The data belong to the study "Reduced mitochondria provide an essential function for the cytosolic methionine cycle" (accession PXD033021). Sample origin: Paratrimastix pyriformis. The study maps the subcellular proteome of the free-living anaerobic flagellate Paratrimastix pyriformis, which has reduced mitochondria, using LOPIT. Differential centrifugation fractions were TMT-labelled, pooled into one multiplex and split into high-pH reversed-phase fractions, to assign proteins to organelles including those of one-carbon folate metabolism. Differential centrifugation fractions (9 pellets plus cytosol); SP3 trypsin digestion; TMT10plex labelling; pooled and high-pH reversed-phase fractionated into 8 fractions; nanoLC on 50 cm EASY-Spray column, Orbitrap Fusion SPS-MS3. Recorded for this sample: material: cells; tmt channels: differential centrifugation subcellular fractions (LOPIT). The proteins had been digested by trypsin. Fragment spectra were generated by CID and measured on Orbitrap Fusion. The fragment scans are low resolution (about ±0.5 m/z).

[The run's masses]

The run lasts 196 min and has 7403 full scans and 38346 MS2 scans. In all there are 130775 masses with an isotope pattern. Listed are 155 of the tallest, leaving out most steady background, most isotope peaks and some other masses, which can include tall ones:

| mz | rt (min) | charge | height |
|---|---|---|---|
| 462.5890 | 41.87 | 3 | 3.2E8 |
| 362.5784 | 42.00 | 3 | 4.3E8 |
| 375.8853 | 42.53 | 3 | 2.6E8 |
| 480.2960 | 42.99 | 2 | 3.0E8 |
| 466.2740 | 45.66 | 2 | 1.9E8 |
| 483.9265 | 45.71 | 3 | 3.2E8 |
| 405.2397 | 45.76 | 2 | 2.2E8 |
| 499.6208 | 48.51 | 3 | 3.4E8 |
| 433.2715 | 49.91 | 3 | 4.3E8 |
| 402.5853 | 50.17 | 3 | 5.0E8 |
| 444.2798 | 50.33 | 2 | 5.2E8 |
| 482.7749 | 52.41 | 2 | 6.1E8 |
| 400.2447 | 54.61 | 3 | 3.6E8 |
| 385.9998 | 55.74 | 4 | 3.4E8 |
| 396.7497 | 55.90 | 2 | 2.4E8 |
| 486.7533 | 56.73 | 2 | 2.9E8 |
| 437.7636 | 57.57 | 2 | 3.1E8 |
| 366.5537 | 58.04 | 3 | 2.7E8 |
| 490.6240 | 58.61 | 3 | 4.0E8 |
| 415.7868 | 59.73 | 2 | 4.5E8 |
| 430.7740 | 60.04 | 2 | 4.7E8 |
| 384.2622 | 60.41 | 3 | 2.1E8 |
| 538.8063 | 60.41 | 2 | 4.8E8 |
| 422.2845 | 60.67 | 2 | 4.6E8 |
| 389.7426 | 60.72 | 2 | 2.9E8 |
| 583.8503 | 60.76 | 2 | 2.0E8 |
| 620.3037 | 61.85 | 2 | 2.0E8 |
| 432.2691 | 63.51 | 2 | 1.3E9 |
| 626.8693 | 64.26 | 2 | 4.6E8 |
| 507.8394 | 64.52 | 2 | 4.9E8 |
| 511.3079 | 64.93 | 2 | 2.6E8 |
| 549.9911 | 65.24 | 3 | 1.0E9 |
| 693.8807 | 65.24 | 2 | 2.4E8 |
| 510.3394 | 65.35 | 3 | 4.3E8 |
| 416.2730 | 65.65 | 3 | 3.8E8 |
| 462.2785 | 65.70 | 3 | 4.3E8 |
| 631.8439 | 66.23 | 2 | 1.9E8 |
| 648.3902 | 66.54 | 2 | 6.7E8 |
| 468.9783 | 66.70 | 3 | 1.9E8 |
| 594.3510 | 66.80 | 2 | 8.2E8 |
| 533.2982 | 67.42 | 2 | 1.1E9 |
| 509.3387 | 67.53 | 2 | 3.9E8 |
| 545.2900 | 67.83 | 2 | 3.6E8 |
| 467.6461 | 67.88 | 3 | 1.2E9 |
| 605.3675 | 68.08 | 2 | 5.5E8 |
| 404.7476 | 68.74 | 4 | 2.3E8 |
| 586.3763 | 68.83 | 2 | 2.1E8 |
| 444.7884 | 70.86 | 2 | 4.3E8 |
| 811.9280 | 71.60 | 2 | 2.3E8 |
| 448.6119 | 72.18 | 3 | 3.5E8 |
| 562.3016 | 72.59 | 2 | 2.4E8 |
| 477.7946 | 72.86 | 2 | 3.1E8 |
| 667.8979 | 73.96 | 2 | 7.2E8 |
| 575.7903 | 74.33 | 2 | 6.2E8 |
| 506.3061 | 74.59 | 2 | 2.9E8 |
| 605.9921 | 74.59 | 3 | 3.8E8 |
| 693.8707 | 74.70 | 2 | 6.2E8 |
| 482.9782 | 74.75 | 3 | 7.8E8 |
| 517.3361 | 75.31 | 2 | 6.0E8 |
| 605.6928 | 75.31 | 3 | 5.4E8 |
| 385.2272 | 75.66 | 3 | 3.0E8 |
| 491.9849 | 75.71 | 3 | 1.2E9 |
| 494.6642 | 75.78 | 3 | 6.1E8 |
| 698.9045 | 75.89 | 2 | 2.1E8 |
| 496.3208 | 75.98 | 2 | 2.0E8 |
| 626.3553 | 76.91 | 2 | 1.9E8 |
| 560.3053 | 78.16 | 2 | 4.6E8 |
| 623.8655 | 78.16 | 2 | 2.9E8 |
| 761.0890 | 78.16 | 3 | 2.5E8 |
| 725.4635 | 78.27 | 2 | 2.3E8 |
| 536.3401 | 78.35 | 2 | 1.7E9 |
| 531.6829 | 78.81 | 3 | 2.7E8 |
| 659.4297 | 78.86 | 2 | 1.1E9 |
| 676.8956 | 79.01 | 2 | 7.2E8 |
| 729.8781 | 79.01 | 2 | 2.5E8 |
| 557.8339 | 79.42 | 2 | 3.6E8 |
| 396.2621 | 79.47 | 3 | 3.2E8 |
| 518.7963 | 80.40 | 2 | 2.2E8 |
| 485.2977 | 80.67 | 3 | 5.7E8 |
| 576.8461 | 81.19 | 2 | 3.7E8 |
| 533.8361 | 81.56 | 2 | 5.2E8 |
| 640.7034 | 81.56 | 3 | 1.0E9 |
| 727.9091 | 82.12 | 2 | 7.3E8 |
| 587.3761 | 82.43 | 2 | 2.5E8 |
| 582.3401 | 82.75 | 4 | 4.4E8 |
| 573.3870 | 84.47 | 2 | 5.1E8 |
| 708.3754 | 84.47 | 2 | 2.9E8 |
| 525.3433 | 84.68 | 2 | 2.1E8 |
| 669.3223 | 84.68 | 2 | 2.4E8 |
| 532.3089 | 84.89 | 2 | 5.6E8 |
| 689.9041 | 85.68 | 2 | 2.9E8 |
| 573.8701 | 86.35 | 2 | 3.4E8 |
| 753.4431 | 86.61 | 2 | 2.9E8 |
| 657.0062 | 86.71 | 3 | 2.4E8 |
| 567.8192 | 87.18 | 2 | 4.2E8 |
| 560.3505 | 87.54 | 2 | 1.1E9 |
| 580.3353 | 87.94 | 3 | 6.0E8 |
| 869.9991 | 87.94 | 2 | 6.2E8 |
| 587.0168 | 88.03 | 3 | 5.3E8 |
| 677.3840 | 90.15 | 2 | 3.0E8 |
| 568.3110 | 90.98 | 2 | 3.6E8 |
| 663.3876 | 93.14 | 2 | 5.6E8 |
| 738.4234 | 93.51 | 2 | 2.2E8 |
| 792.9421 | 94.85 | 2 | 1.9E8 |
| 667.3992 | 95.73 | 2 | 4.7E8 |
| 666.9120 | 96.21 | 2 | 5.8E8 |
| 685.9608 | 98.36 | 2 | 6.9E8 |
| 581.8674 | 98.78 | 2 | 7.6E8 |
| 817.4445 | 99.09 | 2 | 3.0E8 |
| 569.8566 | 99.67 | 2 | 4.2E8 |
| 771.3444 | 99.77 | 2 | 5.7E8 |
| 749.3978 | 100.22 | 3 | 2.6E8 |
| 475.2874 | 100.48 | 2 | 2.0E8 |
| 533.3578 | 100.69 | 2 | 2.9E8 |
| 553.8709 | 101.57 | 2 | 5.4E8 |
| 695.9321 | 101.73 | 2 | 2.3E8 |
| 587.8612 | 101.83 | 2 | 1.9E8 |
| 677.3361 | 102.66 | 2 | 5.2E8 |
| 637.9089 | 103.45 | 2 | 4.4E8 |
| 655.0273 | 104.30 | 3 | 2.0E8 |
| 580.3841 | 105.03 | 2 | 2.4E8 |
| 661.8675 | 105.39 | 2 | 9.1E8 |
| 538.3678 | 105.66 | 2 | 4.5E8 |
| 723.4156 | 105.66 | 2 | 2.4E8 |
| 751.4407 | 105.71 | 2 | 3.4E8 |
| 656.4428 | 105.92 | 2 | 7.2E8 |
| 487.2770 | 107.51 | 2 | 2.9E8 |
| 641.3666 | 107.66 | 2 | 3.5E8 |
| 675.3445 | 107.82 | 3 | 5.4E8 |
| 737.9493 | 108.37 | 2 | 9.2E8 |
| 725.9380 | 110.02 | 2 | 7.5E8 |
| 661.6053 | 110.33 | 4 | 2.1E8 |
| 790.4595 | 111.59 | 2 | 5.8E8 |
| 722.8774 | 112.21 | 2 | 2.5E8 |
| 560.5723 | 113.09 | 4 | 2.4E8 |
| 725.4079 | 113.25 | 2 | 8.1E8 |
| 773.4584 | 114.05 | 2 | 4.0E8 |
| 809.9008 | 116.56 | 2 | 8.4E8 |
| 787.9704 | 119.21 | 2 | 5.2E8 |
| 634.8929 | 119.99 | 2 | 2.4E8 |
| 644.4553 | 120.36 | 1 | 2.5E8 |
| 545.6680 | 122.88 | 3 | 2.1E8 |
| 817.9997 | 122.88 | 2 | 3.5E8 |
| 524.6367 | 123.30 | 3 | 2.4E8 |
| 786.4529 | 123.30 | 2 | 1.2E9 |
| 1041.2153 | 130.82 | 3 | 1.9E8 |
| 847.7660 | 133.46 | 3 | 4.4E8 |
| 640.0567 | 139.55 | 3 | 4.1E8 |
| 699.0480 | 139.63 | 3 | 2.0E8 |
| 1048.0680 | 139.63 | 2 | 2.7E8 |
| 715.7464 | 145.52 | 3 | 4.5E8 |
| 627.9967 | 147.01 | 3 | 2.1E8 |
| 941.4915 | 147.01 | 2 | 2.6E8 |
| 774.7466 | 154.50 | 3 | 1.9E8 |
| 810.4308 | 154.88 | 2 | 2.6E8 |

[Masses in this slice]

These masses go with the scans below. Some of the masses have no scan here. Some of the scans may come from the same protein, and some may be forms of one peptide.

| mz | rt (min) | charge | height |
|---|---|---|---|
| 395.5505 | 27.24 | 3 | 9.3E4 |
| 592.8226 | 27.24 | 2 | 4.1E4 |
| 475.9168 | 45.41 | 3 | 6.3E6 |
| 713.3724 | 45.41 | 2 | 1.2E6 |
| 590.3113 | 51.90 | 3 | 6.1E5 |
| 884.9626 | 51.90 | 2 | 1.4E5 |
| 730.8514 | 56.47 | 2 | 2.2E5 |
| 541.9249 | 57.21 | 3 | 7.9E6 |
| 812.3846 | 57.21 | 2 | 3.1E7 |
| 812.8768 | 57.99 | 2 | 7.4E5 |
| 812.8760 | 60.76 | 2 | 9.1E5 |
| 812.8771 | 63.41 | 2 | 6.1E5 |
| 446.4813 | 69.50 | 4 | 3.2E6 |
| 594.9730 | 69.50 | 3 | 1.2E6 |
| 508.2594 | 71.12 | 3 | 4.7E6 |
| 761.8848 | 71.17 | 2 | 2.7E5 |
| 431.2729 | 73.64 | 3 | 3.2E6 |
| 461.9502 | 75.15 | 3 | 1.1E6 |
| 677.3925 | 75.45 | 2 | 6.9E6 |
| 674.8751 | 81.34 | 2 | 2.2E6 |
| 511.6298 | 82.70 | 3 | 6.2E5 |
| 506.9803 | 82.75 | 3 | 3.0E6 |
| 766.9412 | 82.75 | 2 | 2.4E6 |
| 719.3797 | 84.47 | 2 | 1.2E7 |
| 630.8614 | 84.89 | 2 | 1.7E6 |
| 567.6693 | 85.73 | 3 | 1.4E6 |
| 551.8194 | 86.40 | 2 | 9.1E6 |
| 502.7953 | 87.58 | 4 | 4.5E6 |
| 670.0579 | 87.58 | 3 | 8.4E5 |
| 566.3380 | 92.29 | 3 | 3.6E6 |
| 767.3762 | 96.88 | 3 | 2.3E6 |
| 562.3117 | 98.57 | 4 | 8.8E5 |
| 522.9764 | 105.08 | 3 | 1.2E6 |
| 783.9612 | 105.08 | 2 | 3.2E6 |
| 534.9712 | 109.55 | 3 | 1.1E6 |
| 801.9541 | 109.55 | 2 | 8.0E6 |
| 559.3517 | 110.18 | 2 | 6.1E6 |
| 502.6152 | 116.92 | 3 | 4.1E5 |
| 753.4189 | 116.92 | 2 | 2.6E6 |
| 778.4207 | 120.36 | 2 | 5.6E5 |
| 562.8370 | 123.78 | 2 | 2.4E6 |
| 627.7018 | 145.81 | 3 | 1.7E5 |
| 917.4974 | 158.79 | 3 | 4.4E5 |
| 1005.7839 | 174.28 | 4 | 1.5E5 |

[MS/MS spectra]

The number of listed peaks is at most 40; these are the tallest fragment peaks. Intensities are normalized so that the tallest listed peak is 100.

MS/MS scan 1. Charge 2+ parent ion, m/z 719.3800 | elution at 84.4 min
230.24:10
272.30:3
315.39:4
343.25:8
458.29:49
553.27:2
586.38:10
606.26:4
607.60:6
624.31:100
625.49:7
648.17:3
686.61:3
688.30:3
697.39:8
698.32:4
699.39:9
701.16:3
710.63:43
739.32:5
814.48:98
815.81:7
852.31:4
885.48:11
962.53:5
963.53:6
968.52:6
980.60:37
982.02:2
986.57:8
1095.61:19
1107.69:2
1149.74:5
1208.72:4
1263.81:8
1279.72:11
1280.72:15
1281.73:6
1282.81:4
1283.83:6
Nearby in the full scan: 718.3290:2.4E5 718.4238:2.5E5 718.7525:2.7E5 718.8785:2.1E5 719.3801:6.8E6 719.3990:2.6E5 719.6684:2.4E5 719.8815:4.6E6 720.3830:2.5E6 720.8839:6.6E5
Peaks accounted for: 272.30: y2-NH3, 315.39: a1, 343.25: b1, 458.29: b2, 553.27: y4, 586.38: b3, 606.26: y5-H2O, 624.31: y5, 625.49: y5 isotope, 699.39: b4, 710.63: precursor-H2O^2, 739.32: y6, 814.48: b5, 852.31: y7, 885.48: b6, 962.53: y8-H2O, 963.53: y8-NH3, 968.52: b7-H2O, 980.60: y8, 986.57: b7, 1095.61: y9, 1149.74: b8, 1263.81: b9
Interpretation: (+229.16)-IDQLDATYNR [0.99]

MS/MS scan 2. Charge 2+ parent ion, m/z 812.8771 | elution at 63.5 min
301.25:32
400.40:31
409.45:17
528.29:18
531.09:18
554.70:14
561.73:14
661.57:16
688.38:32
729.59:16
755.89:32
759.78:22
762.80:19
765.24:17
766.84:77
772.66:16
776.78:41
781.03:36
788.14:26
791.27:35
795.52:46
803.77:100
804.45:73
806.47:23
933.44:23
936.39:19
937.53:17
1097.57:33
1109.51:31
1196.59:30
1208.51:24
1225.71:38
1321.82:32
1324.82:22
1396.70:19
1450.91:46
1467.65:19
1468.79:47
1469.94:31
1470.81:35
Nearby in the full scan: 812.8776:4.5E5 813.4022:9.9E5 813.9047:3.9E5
Peaks accounted for: 301.25: b1, 400.40: b2, 528.29: b3, 688.38: b4, 803.77: precursor-H2O^2, 806.47: y6, 933.44: b6, 1097.57: y8, 1208.51: y9-NH3, 1225.71: y9, 1321.82: b9, 1324.82: y10, 1450.91: b10
Interpretation: (+229.16)-AVQC(+57.02)MNQ(+0.98)C(+57.02)VER [0.90]

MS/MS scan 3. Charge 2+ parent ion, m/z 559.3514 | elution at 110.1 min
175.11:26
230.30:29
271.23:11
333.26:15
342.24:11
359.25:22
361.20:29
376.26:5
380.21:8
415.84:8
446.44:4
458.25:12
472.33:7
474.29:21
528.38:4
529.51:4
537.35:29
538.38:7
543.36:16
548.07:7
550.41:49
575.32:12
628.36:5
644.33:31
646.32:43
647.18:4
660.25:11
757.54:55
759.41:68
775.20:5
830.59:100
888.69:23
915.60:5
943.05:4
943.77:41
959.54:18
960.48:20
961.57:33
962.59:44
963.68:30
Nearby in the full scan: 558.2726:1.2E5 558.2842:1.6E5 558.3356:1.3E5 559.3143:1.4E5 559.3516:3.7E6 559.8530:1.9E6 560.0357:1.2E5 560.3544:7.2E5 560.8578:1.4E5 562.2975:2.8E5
Peaks accounted for: 175.11: y1, 271.23: y2-NH3, 333.26: a1, 342.24: y3-NH3, 359.25: y3, 361.20: b1, 446.44: a2, 472.33: y4, 474.29: b2, 543.36: y5, 550.41: precursor-H2O^2, 575.32: b3, 628.36: b4-H2O, 644.33: y6, 646.32: b4, 647.18: b4 isotope, 757.54: y7, 759.41: b5, 830.59: b6, 915.60: a7, 943.77: b7
Interpretation: (+229.16)-MLTALALR [0.99]

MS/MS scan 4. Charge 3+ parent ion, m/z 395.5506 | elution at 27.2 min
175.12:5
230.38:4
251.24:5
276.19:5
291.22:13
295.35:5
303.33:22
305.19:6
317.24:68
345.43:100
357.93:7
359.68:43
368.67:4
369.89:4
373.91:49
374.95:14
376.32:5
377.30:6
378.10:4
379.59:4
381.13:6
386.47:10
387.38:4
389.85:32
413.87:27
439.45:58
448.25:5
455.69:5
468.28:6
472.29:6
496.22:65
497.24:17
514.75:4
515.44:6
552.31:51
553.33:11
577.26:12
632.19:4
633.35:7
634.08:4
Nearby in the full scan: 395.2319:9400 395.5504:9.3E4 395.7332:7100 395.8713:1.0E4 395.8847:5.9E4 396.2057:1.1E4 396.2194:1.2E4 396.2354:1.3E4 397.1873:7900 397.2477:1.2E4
Peaks accounted for: 175.12: y1, 276.19: y2, 317.24: b3^2, 345.43: y5^2, 373.91: b4^2, 389.85: precursor-H2O^3, 413.87: y6^2, 439.45: y3, 468.28: a2, 496.22: b2, 497.24: b2 isotope, 552.31: y4, 553.33: y4 isotope, 633.35: b3
Interpretation: (+229.16)-EHHLYTR [0.99]

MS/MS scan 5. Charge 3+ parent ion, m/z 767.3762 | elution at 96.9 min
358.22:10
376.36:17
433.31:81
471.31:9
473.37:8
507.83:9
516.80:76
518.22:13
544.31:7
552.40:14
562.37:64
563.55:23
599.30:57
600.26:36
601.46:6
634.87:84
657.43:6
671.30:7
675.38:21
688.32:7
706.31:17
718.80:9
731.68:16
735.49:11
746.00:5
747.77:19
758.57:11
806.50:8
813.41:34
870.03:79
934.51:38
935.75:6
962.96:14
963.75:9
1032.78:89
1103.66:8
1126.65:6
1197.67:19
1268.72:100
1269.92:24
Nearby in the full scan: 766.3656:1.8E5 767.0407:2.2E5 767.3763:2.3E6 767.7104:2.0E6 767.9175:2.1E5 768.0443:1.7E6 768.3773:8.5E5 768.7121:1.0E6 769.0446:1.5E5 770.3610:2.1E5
Peaks accounted for: 358.22: y1-H2O, 376.36: y1, 433.31: y2, 516.80: y7^2, 552.40: y8^2, 562.37: y3 or b3, 599.30: b9^2, 634.87: b10^2, 657.43: y4-H2O, 675.38: y4, 688.32: b5-H2O, 706.31: b5, 747.77: b12^2, 806.50: y5, 813.41: b13^2, 870.03: y14^2 or b14^2, 934.51: b15^2, 962.96: b16^2, 1032.78: y7, 1103.66: y8, 1126.65: b8, 1197.67: b9, 1268.72: b10, 1269.92: b10 isotope
Interpretation: (+229.16)-TAC(+57.02)GSPC(+57.02)YAAPEMIEGK(+229.16) [0.99]

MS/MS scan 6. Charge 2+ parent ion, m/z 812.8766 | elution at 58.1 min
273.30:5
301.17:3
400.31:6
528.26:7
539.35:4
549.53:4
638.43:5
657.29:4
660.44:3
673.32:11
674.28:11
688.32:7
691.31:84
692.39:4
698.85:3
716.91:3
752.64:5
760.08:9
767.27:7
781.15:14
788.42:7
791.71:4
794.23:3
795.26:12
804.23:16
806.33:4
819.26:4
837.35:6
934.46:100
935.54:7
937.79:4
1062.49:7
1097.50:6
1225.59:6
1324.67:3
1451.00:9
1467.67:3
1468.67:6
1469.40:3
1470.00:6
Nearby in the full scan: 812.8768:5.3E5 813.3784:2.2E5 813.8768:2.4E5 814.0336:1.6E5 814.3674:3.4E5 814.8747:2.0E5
The same precursor as scan 2, but 5 min earlier. A modification may sit on another residue here, which would move the fragments between the two sites. Recurring here: scan 2's b2, b3, b4, b10, y6, y8, y9 and y10.
Peaks accounted for: 273.30: a1, 301.17: b1, 400.31: b2, 528.26: b3, 549.53: y8^2, 660.44: a4, 673.32: y5-H2O, 688.32: b4, 691.31: y5, 692.39: y5 isotope, 788.42: y6-H2O, 804.23: precursor-H2O^2, 806.33: y6, 819.26: b5, 934.46: b6, 935.54: b6 isotope, 1062.49: b7, 1097.50: y8, 1225.59: y9, 1324.67: y10, 1451.00: b10
Interpretation: (+229.16)-AVQC(+57.02)MN(+0.98)QC(+57.02)VER [0.99]

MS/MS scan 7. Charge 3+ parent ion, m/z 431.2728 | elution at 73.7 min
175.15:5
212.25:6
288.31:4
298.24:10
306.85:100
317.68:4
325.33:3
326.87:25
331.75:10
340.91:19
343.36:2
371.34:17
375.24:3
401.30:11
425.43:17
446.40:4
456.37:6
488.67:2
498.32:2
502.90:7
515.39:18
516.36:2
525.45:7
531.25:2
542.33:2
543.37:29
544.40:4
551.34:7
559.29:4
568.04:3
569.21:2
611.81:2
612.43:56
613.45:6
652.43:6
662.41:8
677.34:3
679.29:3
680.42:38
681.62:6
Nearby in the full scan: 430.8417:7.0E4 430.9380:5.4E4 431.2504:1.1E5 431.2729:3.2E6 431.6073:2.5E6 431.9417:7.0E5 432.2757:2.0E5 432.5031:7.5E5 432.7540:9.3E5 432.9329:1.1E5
Peaks accounted for: 175.15: y1, 288.31: y2, 306.85: y5^2, 331.75: b4-H2O^2, 340.91: b4^2, 343.36: b1, 375.24: y6^2, 401.30: y3, 425.43: precursor-H2O^3, 446.40: b6^2, 456.37: b2, 502.90: b7^2, 515.39: y4 or a3, 525.45: b3-H2O, 543.37: b3, 544.40: b3 isotope, 612.43: y5, 613.45: y5 isotope, 662.41: b4-H2O, 680.42: b4, 681.62: b4 isotope
Interpretation: (+229.16)-LLSHPNIIR [0.99]

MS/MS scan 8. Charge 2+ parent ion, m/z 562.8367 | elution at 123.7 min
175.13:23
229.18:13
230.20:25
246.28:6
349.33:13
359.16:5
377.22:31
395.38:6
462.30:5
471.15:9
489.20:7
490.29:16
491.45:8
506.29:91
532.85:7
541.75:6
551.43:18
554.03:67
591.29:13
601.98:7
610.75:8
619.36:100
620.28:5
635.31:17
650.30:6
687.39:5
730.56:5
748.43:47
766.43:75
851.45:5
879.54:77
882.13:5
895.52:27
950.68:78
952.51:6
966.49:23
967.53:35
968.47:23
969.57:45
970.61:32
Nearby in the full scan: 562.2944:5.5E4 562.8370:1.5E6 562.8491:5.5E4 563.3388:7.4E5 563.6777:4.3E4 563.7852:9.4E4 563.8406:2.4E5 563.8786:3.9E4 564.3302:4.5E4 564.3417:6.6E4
Peaks accounted for: 175.13: y1, 229.18: y2-NH3, 246.28: y2, 349.33: a1, 359.16: y3, 377.22: b1, 462.30: a2, 489.20: y4-NH3, 490.29: b2, 506.29: y4, 554.03: precursor-H2O^2, 591.29: a3, 619.36: b3, 620.28: b3 isotope, 635.31: y5, 730.56: y6-H2O, 748.43: y6, 766.43: b4, 851.45: a5, 879.54: b5, 950.68: b6
Interpretation: (+229.16)-FIEFLAR [0.95]

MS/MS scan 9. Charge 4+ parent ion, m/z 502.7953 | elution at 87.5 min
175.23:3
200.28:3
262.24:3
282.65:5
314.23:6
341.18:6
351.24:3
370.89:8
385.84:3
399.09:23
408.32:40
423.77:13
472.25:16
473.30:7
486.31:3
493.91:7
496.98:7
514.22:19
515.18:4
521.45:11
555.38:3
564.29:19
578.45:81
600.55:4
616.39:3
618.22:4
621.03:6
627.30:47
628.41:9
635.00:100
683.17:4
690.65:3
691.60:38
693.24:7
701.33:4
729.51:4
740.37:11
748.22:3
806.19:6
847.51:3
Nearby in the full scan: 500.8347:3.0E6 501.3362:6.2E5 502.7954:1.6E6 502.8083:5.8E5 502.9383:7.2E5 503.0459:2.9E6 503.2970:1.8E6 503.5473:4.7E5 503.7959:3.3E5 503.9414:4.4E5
Peaks accounted for: 175.23: y1, 200.28: y3^2, 262.24: y2, 314.23: y5^2, 370.89: y6^2, 399.09: y3, 408.32: b3^2, 514.22: y4, 515.18: y4 isotope, 521.45: b5^2, 578.45: b6^2, 627.30: y5, 628.41: y5 isotope, 635.00: b7^2, 691.60: b8^2, 740.37: y6, 748.22: b9^2
Interpretation: (+229.16)-DLK(+229.16)PENLLLDHSR [0.99]

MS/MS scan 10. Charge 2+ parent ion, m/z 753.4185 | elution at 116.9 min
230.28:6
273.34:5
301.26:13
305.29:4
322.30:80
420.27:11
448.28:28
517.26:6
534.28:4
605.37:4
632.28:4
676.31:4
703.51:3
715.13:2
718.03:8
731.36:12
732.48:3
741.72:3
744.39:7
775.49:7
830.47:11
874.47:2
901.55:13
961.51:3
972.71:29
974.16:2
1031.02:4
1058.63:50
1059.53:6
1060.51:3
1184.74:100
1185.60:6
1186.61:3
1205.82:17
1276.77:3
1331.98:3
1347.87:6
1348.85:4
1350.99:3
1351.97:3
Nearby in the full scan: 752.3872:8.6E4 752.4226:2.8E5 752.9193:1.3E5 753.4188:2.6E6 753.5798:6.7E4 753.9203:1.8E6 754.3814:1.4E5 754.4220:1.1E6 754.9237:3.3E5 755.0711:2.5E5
Peaks accounted for: 273.34: a1, 301.26: b1, 305.29: y2-NH3, 322.30: y2, 420.27: y3-NH3 or a2, 448.28: b2, 534.28: y4, 605.37: y5, 632.28: b4, 676.31: y6, 703.51: a5, 731.36: b5, 732.48: b5 isotope, 744.39: precursor-H2O^2, 775.49: y7, 830.47: b6, 874.47: y8, 901.55: b7, 961.51: y9, 972.71: b8, 1058.63: y10, 1059.53: y10 isotope, 1184.74: b10, 1185.60: b10 isotope, 1205.82: y11
Interpretation: (+229.16)-AFPSVVAAPDFR [0.99]

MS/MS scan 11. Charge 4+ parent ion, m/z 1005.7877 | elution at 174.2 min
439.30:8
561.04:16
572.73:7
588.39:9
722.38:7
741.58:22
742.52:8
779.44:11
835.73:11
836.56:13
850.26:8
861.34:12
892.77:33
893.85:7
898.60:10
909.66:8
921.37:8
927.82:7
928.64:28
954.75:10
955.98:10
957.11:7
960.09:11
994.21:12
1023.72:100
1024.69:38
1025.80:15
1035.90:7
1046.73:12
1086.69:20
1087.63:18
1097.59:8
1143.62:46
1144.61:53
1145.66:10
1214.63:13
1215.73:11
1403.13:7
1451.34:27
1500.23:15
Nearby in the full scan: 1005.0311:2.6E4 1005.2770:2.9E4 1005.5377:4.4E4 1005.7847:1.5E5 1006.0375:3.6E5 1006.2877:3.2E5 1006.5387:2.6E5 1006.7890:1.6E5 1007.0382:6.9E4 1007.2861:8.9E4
Peaks accounted for: 561.04: b9^2, 588.39: y4, 741.58: b5, 742.52: b5 isotope, 861.34: y7, 909.66: b7, 1023.72: b8, 1024.69: b8 isotope, 1086.69: y9, 1143.62: y10, 1214.63: y11, 1215.73: y11 isotope
Interpretation: (+229.16)-ILLTAPANPPPFPADQPVGGSFYLLAGPQGSEWVQR [0.90]

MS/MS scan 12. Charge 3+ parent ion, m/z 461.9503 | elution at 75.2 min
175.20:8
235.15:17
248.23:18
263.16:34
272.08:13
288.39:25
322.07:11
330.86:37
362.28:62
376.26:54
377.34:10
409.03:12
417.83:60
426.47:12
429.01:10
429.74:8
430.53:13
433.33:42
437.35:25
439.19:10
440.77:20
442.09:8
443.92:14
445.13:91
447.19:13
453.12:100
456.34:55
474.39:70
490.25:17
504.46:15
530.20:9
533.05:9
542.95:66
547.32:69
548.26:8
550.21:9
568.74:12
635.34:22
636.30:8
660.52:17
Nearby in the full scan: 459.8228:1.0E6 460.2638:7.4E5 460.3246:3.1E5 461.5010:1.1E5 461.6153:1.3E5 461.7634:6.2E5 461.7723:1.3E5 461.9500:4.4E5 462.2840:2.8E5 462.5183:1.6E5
Peaks accounted for: no assignments
Interpretation: none found

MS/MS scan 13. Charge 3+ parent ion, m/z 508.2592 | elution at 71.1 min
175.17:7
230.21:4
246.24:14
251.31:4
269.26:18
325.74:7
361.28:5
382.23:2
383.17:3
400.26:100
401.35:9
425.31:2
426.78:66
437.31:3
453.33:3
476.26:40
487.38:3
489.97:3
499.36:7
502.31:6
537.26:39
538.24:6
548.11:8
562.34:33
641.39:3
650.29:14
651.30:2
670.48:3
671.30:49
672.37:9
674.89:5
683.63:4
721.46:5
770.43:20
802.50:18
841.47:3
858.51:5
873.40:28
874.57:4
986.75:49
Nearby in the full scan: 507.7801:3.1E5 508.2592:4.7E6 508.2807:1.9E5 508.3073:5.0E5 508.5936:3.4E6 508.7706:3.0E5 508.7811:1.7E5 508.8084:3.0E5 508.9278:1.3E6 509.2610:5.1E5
Peaks accounted for: 175.17: y1, 269.26: y4^2, 325.74: y5^2, 361.28: y6^2, 382.23: y3-H2O, 383.17: y3-NH3, 400.26: y3, 401.35: y3 isotope, 426.78: y7^2, 437.31: b5^2, 502.31: precursor-H2O^3, 537.26: y4, 562.34: b7^2, 650.29: y5, 651.30: y5 isotope, 671.30: b3, 672.37: b3 isotope, 674.89: b9^2, 721.46: y6, 802.50: b4, 873.40: b5, 874.57: b5 isotope
Interpretation: (+229.16)-YYDMALHPQR [0.99]

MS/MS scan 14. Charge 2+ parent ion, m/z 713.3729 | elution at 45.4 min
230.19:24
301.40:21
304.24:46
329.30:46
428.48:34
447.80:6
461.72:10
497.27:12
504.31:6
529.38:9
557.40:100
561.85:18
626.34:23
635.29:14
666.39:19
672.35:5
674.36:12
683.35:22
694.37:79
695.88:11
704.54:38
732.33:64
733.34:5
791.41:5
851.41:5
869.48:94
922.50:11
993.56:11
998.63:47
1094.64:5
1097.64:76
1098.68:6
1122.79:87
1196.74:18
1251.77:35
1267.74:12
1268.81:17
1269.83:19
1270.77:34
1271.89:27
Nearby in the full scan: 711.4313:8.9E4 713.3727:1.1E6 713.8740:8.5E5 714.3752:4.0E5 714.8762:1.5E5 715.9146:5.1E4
Peaks accounted for: 301.40: a1, 304.24: y2, 329.30: b1, 428.48: b2, 497.27: b7^2, 504.31: y4, 529.38: a3, 557.40: b3, 561.85: b8^2, 626.34: b9^2, 635.29: y5, 666.39: a4, 694.37: b4, 704.54: precursor-H2O^2, 732.33: y6, 733.34: y6 isotope, 791.41: b5, 851.41: y7-H2O, 869.48: y7, 922.50: b6, 993.56: b7, 998.63: y8, 1094.64: a8, 1097.64: y9, 1098.68: y9 isotope, 1122.79: b8, 1251.77: b9
Interpretation: (+229.16)-VVEHPMAEER [0.99]

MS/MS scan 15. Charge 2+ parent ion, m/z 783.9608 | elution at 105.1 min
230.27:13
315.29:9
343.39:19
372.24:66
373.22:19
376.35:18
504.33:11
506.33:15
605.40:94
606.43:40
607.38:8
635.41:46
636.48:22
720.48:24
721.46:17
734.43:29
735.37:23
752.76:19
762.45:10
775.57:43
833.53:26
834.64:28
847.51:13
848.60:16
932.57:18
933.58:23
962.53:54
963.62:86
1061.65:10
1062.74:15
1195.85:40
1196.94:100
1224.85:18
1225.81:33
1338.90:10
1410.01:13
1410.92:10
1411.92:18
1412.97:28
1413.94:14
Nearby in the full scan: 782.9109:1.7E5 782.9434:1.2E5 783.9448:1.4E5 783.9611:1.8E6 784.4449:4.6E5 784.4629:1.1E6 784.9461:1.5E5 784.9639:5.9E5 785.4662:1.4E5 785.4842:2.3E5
Peaks accounted for: 315.29: a1, 343.39: b1, 376.35: y1, 504.33: y2, 506.33: b2, 605.40: y3, 606.43: y3 isotope, 635.41: b3, 636.48: b3 isotope, 720.48: y4, 734.43: b4, 833.53: y5, 847.51: b5, 932.57: y6, 962.53: b6, 1061.65: y7, 1224.85: y8
Interpretation: (+229.16)-LYEVIDTQK(+229.16) [0.99]

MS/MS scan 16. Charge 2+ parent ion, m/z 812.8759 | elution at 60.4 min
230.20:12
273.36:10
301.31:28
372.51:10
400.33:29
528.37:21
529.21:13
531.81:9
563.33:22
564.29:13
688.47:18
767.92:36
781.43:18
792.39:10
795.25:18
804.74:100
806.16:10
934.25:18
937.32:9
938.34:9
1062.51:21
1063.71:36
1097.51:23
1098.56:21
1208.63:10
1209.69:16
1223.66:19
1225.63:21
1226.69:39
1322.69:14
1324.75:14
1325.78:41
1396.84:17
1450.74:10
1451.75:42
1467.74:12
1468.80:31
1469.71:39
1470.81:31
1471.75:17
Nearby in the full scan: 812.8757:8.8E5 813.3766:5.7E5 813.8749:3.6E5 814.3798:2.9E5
Same precursor as scan 6, but 2 min later. The peaks in common include that scan's b2, b3, b4, b7, b10, y8, y9 and y10.
Peaks accounted for: 273.36: a1, 301.31: b1, 400.33: b2, 528.37: b3, 563.33: y4, 688.47: b4, 804.74: precursor-NH3^2, 937.32: y7, 1062.51: b7, 1097.51: y8, 1225.63: y9, 1324.75: y10, 1450.74: b10
Interpretation: (+229.16)-AVQC(+57.02)MN(+0.98)QC(+57.02)VER [0.65]; alternatively (+229.16)-AVQC(+57.02)MNQ(+0.98)C(+57.02)VER [0.35]
Localization is not certain.

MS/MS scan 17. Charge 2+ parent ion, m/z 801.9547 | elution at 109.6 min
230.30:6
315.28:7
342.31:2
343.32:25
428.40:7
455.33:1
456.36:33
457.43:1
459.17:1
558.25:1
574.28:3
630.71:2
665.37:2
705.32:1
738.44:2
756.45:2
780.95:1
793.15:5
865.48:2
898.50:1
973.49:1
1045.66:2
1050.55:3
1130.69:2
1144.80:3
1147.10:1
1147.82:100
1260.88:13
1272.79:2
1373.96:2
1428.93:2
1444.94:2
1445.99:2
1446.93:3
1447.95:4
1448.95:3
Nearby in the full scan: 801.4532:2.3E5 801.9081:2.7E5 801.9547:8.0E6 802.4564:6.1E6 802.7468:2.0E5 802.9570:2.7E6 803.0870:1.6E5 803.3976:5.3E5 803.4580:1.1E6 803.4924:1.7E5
Peaks accounted for: 315.28: a1, 343.32: b1, 428.40: a2, 456.36: b2, 457.43: b2 isotope, 574.28: y10^2, 793.15: precursor-H2O^2, 865.48: y7, 898.50: b6, 1045.66: b7, 1050.55: y9, 1130.69: y10-NH3, 1144.80: b8, 1147.82: y10, 1260.88: y11, 1272.79: b9, 1428.93: b11
Interpretation: (+229.16)-LIPGQC(+57.02)FVQGVR [0.99]

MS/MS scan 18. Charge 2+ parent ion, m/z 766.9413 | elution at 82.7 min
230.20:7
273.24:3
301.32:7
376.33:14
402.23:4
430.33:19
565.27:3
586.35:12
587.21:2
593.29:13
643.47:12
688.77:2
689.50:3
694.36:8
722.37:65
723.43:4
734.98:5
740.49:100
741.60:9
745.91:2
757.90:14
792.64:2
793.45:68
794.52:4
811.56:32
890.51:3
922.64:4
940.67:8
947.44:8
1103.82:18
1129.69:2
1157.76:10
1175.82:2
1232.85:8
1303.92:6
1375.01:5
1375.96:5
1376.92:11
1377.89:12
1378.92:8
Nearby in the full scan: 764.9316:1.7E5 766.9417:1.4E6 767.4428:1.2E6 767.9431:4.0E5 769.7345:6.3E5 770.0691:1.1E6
Peaks accounted for: 273.24: a1, 301.32: b1, 376.33: y1, 402.23: a2, 430.33: b2, 565.27: a3, 586.35: y3, 587.21: y3 isotope, 593.29: b3, 643.47: y4, 694.36: a4, 722.37: b4, 740.49: y5, 741.60: y5 isotope, 757.90: precursor-H2O^2, 793.45: b5, 811.56: y6, 890.51: b6, 922.64: y7-H2O, 940.67: y7, 947.44: b7, 1103.82: y8, 1129.69: a9, 1157.76: b9, 1232.85: y9
Interpretation: (+229.16)-AEYEAPGPLK(+229.16) [0.99]

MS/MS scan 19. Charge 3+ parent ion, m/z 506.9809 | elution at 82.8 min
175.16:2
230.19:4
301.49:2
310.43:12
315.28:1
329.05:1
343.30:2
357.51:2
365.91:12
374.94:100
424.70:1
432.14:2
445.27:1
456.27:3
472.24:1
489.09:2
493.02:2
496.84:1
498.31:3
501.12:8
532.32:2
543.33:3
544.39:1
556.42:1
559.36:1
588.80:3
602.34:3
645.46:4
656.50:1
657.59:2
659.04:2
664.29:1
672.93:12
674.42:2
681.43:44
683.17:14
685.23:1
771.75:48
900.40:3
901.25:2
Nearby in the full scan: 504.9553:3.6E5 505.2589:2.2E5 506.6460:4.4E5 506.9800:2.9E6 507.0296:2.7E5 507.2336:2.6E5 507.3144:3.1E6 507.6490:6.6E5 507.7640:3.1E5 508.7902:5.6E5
Peaks accounted for: 175.16: y1, 310.43: y3^2, 343.30: b1, 365.91: y4-H2O^2, 374.94: y4^2, 456.27: b2, 501.12: precursor-H2O^3, 543.33: b3, 544.39: b3 isotope, 588.80: y8^2, 602.34: y3-NH3, 672.93: b8^2, 900.40: b6, 901.25: b6 isotope
Interpretation: (+229.16)-LLSLDESK(+229.16)R [0.99]

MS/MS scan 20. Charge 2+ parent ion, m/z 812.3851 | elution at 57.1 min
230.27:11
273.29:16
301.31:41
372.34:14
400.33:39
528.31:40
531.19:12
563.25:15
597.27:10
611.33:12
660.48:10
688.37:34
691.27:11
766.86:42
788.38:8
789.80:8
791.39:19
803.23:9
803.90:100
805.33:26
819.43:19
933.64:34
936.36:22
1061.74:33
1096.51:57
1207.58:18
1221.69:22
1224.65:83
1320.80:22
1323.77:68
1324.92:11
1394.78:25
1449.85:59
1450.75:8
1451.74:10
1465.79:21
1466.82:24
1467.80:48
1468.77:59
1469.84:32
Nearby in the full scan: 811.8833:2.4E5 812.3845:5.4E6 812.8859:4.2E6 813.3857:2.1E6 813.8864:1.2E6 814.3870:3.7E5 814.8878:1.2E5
Relative to scan 6, this peptide measures about 0.98 Da lighter. Shared peaks include scan 6's b1, b2, b3, b4, b5 and y5.
Peaks accounted for: 273.29: a1, 301.31: b1, 372.34: a2, 400.33: b2, 528.31: b3, 563.25: y4, 660.48: a4, 688.37: b4, 691.27: y5, 788.38: y6-NH3, 803.23: precursor-H2O^2, 805.33: y6, 819.43: b5, 933.64: b6, 936.36: y7, 1061.74: b7, 1096.51: y8, 1207.58: y9-NH3, 1221.69: b8, 1224.65: y9, 1320.80: b9, 1323.77: y10, 1324.92: y10 isotope, 1449.85: b10, 1450.75: b10 isotope
Interpretation: (+229.16)-AVQC(+57.02)MNQC(+57.02)VER [0.99]

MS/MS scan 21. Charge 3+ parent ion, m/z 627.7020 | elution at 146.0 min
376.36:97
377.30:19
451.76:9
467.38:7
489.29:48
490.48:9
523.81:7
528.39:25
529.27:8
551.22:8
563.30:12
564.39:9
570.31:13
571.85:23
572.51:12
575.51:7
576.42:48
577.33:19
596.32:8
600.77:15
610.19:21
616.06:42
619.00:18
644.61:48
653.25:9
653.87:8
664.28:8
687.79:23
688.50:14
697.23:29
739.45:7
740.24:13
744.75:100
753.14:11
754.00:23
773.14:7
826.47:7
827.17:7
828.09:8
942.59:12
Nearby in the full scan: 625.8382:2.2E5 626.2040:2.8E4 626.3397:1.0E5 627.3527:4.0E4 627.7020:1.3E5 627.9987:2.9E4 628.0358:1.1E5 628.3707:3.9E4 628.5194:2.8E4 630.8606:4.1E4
Peaks accounted for: 376.36: y1, 377.30: y1 isotope, 489.29: y2, 490.48: y2 isotope, 571.85: b8^2, 575.51: y8-H2O^2, 576.42: y3, 577.33: y3 isotope, 644.61: b9-H2O^2, 653.25: b9^2, 739.45: y4, 744.75: b11-H2O^2, 826.47: y5, 942.59: b6
Interpretation: (+229.16)-WLQGLDLSYSIK(+229.16) [0.99]

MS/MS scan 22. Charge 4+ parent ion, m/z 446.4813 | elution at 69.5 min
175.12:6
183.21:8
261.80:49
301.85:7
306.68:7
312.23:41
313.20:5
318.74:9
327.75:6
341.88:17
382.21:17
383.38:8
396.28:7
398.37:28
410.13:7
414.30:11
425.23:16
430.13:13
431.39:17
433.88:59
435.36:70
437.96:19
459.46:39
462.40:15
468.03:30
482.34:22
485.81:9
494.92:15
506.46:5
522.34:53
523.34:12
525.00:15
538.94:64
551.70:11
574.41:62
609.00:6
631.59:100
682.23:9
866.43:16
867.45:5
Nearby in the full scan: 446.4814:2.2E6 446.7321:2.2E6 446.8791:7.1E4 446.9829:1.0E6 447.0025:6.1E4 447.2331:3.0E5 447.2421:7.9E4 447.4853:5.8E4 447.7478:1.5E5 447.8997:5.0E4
Peaks accounted for: 175.12: y1, 261.80: y4^2, 306.68: y8^3, 312.23: y2, 318.74: y5^2, 341.88: b5^2, 382.21: b3, 398.37: b6^2, 425.23: y3, 433.88: b7^2, 459.46: y8^2, 468.03: y12^3, 482.34: b8^2, 494.92: y9^2, 506.46: y13^3, 522.34: y4, 523.34: y4 isotope, 538.94: b9^2, 551.70: y10^2, 574.41: b10^2, 631.59: b11^2, 682.23: b5, 866.43: b7, 867.45: b7 isotope
Interpretation: (+42.01)-SHDYHLAPLANPIHR [0.99]

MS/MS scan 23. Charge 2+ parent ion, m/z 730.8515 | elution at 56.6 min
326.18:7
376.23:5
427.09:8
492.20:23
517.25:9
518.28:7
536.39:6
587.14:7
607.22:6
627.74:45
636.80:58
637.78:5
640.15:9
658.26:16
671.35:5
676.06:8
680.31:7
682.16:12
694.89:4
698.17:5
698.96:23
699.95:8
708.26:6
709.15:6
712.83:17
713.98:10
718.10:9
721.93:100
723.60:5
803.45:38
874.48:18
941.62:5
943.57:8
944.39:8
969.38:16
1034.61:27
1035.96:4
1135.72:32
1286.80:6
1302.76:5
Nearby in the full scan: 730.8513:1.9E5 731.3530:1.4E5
Peaks accounted for: 326.18: b3, 427.09: b4, 492.20: y4, 587.14: b5, 607.22: y5, 627.74: y11-H2O^2, 636.80: y11^2, 640.15: b6-H2O, 658.26: b6, 671.35: y12-H2O^2, 680.31: y12^2, 721.93: precursor-H2O^2, 803.45: y7, 874.48: y8, 969.38: b9, 1034.61: y9, 1135.72: y10, 1286.80: b12
Interpretation: TSHTC(+57.02)APVDFAVR [0.99]

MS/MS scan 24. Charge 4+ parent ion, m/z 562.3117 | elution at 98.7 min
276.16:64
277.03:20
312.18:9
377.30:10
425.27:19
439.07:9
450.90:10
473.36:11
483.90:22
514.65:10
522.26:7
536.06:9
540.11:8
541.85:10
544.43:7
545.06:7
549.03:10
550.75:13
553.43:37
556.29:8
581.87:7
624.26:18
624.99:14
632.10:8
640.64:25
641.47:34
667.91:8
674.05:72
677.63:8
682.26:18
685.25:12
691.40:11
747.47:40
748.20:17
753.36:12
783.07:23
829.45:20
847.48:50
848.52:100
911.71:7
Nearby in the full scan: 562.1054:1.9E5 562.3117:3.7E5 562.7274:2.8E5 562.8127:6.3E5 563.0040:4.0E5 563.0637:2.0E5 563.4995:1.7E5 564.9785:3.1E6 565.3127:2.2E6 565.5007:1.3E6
Peaks accounted for: 312.18: y2, 377.30: y6^2, 425.27: y3, 450.90: y7^2, 473.36: y12^3, 483.90: b8^2, 536.06: y9^2, 553.43: y4, 624.26: b11^2, 674.05: b12^2, 682.26: y5, 747.47: b13^2, 753.36: y6, 783.07: b14^2, 829.45: b7, 847.48: b15^2, 911.71: b16^2
Interpretation: (+229.16)-VEATGAAHPLAVFAEQLHR [0.99]

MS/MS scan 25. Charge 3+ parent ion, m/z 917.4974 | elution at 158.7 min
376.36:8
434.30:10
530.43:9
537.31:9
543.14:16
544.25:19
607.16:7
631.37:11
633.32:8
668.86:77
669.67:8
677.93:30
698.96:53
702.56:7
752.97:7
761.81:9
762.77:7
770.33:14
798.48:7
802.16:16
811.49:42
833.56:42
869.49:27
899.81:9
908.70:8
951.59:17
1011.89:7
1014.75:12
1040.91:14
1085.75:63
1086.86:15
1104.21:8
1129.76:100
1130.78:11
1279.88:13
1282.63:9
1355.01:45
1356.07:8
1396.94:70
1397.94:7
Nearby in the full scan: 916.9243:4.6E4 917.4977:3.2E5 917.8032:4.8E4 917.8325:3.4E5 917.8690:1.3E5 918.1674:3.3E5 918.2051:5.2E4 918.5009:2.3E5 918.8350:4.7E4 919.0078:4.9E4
Peaks accounted for: 698.96: y14^2, 752.97: b14-H2O^2, 811.49: b15^2, 833.56: y17^2, 1014.75: b8, 1085.75: b9, 1086.86: b9 isotope, 1129.76: y11, 1130.78: y11 isotope, 1279.88: b25-H2O^2, 1355.01: b12, 1356.07: b12 isotope, 1396.94: y14, 1397.94: y14 isotope
Interpretation: (+229.16)-IAAGLDPFAPTAPAVPLPMTAAASDR [0.60]

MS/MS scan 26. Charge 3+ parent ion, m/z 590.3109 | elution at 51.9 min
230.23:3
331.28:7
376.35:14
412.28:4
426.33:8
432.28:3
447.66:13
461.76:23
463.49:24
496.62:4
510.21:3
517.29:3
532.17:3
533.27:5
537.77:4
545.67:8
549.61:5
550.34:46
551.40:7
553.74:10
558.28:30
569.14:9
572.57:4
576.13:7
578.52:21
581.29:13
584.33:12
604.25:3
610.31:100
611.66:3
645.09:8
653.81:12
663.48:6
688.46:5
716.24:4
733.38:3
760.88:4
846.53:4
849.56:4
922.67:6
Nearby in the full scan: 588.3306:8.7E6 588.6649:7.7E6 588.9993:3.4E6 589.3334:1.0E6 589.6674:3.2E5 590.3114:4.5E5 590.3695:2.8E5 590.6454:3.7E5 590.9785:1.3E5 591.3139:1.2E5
Peaks accounted for: 376.35: y1, 432.28: b5^2, 463.49: y2, 550.34: y3, 551.40: y3 isotope, 553.74: b7^2, 584.33: precursor-H2O^3, 610.31: b8^2, 645.09: b9-H2O^2, 653.81: b9^2, 663.48: y4, 716.24: b4
Interpretation: (+229.16)-QTEQM(+15.99)ENISSK(+229.16) [0.99]

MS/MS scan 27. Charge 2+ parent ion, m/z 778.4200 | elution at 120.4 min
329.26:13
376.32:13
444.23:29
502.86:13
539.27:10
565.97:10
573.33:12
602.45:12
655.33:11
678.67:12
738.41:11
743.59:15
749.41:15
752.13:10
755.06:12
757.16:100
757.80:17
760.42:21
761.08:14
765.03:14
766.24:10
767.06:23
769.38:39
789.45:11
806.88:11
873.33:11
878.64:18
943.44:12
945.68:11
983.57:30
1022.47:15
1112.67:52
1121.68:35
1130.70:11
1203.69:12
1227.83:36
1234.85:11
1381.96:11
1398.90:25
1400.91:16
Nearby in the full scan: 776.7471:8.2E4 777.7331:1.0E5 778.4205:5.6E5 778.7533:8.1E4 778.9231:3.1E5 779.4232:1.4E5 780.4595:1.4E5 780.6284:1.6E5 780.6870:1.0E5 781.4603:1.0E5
Peaks accounted for: 329.26: b1, 444.23: b2, 573.33: b3, 678.67: y6, 749.41: y7, 769.38: precursor-H2O^2, 789.45: b5-H2O, 878.64: b6 or y8-H2O, 983.57: y9, 1022.47: b8, 1112.67: y10, 1121.68: b9, 1227.83: y11, 1234.85: b10, 1381.96: b11
Interpretation: (+229.16)-VDESFASGVIFR [0.99]

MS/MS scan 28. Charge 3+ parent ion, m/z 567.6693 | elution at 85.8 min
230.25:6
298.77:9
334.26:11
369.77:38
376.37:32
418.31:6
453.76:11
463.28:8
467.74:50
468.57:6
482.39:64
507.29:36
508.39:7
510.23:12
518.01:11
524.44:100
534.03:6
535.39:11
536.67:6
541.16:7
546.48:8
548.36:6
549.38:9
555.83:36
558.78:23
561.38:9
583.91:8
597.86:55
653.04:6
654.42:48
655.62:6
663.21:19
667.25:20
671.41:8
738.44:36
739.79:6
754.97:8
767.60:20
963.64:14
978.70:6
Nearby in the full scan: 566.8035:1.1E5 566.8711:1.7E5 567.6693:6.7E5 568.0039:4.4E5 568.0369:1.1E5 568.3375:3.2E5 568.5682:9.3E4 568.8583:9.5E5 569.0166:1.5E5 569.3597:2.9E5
Peaks accounted for: 298.77: b3^2, 334.26: b4^2, 369.77: b5^2, 376.37: y1, 418.31: b6^2, 467.74: b7^2, 482.39: y6^2, 507.29: y2, 508.39: y2 isotope, 518.01: y7^2, 524.44: b8^2, 597.86: b9^2, 654.42: y3, 663.21: b10^2, 667.25: b4, 738.44: b5, 767.60: y4, 963.64: y6
Interpretation: (+229.16)-THQAAPVLFMK(+229.16) [0.99]

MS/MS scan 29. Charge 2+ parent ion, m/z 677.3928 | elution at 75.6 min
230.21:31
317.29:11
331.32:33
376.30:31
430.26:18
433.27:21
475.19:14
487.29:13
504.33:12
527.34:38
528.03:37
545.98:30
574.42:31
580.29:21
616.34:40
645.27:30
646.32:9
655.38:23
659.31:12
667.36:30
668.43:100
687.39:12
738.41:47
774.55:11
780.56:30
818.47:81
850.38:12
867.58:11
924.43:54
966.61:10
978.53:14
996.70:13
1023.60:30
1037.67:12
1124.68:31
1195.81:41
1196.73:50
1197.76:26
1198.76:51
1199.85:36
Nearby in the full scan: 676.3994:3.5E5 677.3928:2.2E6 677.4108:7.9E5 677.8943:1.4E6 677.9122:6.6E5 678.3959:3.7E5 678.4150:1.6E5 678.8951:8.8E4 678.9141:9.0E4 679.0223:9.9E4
Peaks accounted for: 331.32: b1, 376.30: y1, 430.26: b2, 433.27: y2, 487.29: b3, 580.29: y3, 616.34: b4, 655.38: b5-H2O, 668.43: precursor-H2O^2, 738.41: y5, 774.55: b6, 850.38: y6-NH3, 867.58: y6, 924.43: y7, 978.53: b8, 1023.60: y8
Interpretation: (+229.16)-TVGEGTFGK(+229.16) [0.99]

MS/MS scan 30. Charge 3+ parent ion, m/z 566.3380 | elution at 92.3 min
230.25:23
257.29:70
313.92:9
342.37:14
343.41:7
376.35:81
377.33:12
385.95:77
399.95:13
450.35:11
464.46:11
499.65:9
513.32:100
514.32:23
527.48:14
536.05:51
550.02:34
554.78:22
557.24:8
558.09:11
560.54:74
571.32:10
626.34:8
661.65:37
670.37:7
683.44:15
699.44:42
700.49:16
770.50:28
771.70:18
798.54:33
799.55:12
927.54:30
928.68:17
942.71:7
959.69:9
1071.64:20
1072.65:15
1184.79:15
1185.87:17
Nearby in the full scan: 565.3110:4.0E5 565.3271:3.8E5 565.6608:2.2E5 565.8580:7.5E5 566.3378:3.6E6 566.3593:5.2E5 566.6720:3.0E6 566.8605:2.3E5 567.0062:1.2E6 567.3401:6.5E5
Peaks accounted for: 257.29: y2^2, 313.92: y3^2, 342.37: y4^2, 376.35: y1, 377.33: y1 isotope, 385.95: y5^2, 399.95: b6^2, 450.35: y6^2, 464.46: b7^2, 513.32: y2, 514.32: y2 isotope, 527.48: b9-H2O^2, 560.54: precursor-H2O^3, 571.32: b3, 626.34: y3, 661.65: b11^2, 683.44: y4, 699.44: b5, 700.49: b5 isotope, 770.50: y5, 798.54: b6, 799.55: b6 isotope, 927.54: b7, 928.68: b7 isotope, 1071.64: b9, 1072.65: b9 isotope, 1184.79: b10
Interpretation: (+229.16)-LLDGAVESGIHK(+229.16) [0.99]

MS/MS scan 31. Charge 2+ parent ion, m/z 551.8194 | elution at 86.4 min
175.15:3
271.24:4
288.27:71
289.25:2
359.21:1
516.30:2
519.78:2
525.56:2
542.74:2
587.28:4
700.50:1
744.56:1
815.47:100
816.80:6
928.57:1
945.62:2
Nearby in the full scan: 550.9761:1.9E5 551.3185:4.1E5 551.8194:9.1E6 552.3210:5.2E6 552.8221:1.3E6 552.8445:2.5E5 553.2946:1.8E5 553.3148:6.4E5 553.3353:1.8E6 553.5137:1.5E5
Peaks accounted for: 175.15: y1, 271.24: y2-NH3, 288.27: y2, 359.21: b1, 587.28: b3, 700.50: b4, 815.47: b5, 928.57: b6
Interpretation: (+229.16)-EVELDLR [0.98]

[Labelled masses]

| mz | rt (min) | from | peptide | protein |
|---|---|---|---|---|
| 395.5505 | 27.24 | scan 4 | (+229.16)-EHHLYTR | iPGM |
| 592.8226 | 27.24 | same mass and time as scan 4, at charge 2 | (+229.16)-EHHLYTR | iPGM |
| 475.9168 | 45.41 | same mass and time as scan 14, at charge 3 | (+229.16)-VVEHPMAEER | DNA mismatch repair protein MutS (A0ABQ8UV48) |
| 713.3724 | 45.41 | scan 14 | (+229.16)-VVEHPMAEER | DNA mismatch repair protein MutS (A0ABQ8UV48) |
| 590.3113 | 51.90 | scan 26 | (+229.16)-QTEQM(+15.99)ENISSK(+229.16) | t-SNARE coiled-coil homology domain-containing protein (A0ABQ8UIF0) |
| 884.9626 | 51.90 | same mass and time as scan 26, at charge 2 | (+229.16)-QTEQM(+15.99)ENISSK(+229.16) | t-SNARE coiled-coil homology domain-containing protein (A0ABQ8UIF0) |
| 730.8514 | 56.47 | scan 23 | TSHTC(+57.02)APVDFAVR | iPGM |
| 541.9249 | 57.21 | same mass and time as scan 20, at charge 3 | (+229.16)-AVQC(+57.02)MNQC(+57.02)VER | iPGM |
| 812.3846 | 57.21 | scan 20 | (+229.16)-AVQC(+57.02)MNQC(+57.02)VER | iPGM |
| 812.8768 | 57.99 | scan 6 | (+229.16)-AVQC(+57.02)MN(+0.98)QC(+57.02)VER | iPGM |
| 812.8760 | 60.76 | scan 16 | (+229.16)-AVQC(+57.02)MN(+0.98)QC(+57.02)VER (site uncertain) | iPGM |
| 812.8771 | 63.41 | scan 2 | (+229.16)-AVQC(+57.02)MNQ(+0.98)C(+57.02)VER | iPGM |
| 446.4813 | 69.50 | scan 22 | (+42.01)-SHDYHLAPLANPIHR | iPGM |
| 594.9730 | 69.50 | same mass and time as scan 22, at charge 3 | (+42.01)-SHDYHLAPLANPIHR | iPGM |
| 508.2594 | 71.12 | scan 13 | (+229.16)-YYDMALHPQR | Cation-chloride cotransporter (A0ABQ8U6Q1) |
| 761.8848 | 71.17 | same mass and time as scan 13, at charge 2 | (+229.16)-YYDMALHPQR | Cation-chloride cotransporter (A0ABQ8U6Q1) |
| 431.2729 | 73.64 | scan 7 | (+229.16)-LLSHPNIIR | non-specific serine/threonine protein kinase (A0ABQ8UBR8) |
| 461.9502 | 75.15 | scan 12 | unknown | - |
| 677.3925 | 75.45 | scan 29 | (+229.16)-TVGEGTFGK(+229.16) | non-specific serine/threonine protein kinase (A0ABQ8UBR8) |
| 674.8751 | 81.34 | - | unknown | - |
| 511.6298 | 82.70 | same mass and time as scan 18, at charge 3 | (+229.16)-AEYEAPGPLK(+229.16) | Alanyl-tRNA editing protein Aarsd1 (A0ABQ8UTY7) |
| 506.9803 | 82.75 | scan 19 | (+229.16)-LLSLDESK(+229.16)R | Cation-chloride cotransporter (A0ABQ8U6Q1) |
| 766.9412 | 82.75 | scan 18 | (+229.16)-AEYEAPGPLK(+229.16) | Alanyl-tRNA editing protein Aarsd1 (A0ABQ8UTY7) |
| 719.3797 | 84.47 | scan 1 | (+229.16)-IDQLDATYNR | t-SNARE coiled-coil homology domain-containing protein (A0ABQ8UIF0) |
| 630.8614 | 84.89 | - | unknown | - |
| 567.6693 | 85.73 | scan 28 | (+229.16)-THQAAPVLFMK(+229.16) | Queuosine 5'-phosphate N-glycosylase/hydrolase (A0ABQ8U8V3) |
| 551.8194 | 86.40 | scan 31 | (+229.16)-EVELDLR | t-SNARE coiled-coil homology domain-containing protein (A0ABQ8UIF0) |
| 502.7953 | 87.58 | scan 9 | (+229.16)-DLK(+229.16)PENLLLDHSR | non-specific serine/threonine protein kinase (A0ABQ8UBR8) |
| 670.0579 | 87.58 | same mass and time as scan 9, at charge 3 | (+229.16)-DLK(+229.16)PENLLLDHSR | non-specific serine/threonine protein kinase (A0ABQ8UBR8) |
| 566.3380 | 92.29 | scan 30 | (+229.16)-LLDGAVESGIHK(+229.16) | iPGM |
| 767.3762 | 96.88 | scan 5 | (+229.16)-TAC(+57.02)GSPC(+57.02)YAAPEMIEGK(+229.16) | non-specific serine/threonine protein kinase (A0ABQ8UBR8) |
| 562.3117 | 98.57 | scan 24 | (+229.16)-VEATGAAHPLAVFAEQLHR | Queuosine 5'-phosphate N-glycosylase/hydrolase (A0ABQ8U8V3) |
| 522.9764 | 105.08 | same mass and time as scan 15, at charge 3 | (+229.16)-LYEVIDTQK(+229.16) | non-specific serine/threonine protein kinase (A0ABQ8UBR8) |
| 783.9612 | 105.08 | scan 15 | (+229.16)-LYEVIDTQK(+229.16) | non-specific serine/threonine protein kinase (A0ABQ8UBR8) |
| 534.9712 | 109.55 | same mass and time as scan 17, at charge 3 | (+229.16)-LIPGQC(+57.02)FVQGVR | DNA mismatch repair protein MutS (A0ABQ8UV48) |
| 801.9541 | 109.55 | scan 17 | (+229.16)-LIPGQC(+57.02)FVQGVR | DNA mismatch repair protein MutS (A0ABQ8UV48) |
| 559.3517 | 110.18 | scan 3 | (+229.16)-MLTALALR | DNA mismatch repair protein MutS (A0ABQ8UV48) |
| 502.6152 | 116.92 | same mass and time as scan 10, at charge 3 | (+229.16)-AFPSVVAAPDFR | Cation-chloride cotransporter (A0ABQ8U6Q1) |
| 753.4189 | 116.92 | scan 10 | (+229.16)-AFPSVVAAPDFR | Cation-chloride cotransporter (A0ABQ8U6Q1) |
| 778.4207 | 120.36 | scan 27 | (+229.16)-VDESFASGVIFR | iPGM |
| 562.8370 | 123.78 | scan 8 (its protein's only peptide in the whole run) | (+229.16)-FIEFLAR | DNA polymerase epsilon subunit 4 (A0ABQ8UUW9) (rests on one peptide) |
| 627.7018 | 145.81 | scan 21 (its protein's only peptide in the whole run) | (+229.16)-WLQGLDLSYSIK(+229.16) | Spermatogenesis-associated protein 4 (A0ABQ8UUY2) (rests on one peptide) |
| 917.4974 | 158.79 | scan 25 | (+229.16)-IAAGLDPFAPTAPAVPLPMTAAASDR (uncertain) | non-specific serine/threonine protein kinase (A0ABQ8UBR8), if the peptide is right |
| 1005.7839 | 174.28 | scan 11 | (+229.16)-ILLTAPANPPPFPADQPVGGSFYLLAGPQGSEWVQR | Alanyl-tRNA editing protein Aarsd1 (A0ABQ8UTY7) |

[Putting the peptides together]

- Scans 1, 26 and 31: 3 peptides of t-SNARE coiled-coil homology domain-containing protein (PAPYR_6142, A0ABQ8UIF0). These scans cover residues 25-31, 79-88 and 197-207 of its 278 residues.
- Scans 2, 4, 6, 16, 20, 22, 23, 27 and 30: 6 peptides of phosphoglycerate mutase (2,3-diphosphoglycerate-independent) (iPGM, A0SNX3). These scans cover residues 2-16, 57-63, 102-113, 152-163, 459-469 and 500-512 of its 567 residues.
- Scans 3, 14 and 17: 3 peptides of DNA mismatch repair protein MutS (PAPYR_760, A0ABQ8UV48). These scans cover residues 71-82, 114-123 and 364-371 of its 585 residues.
- Scans 5, 7, 9, 15 and 29: 5 peptides of non-specific serine/threonine protein kinase (PAPYR_10385, A0ABQ8UBR8). These scans cover residues 43-51, 92-109, 161-173 and 194-210 of its 905 residues. Scan 25 may belong here too.
- Scans 10, 13 and 19: 3 peptides of Cation-chloride cotransporter (PAPYR_11835, A0ABQ8U6Q1). These scans cover residues 601-609, 705-716 and 741-750 of its 1168 residues.
- Scans 11 and 18: 2 peptides of Alanyl-tRNA editing protein Aarsd1 (PAPYR_916, A0ABQ8UTY7). These scans cover residues 183-192 and 423-458 of its 500 residues.
- Scans 24 and 28: 2 peptides of Queuosine 5'-phosphate N-glycosylase/hydrolase (PAPYR_9233, A0ABQ8U8V3). These scans cover residues 145-163 and 234-244 of its 393 residues.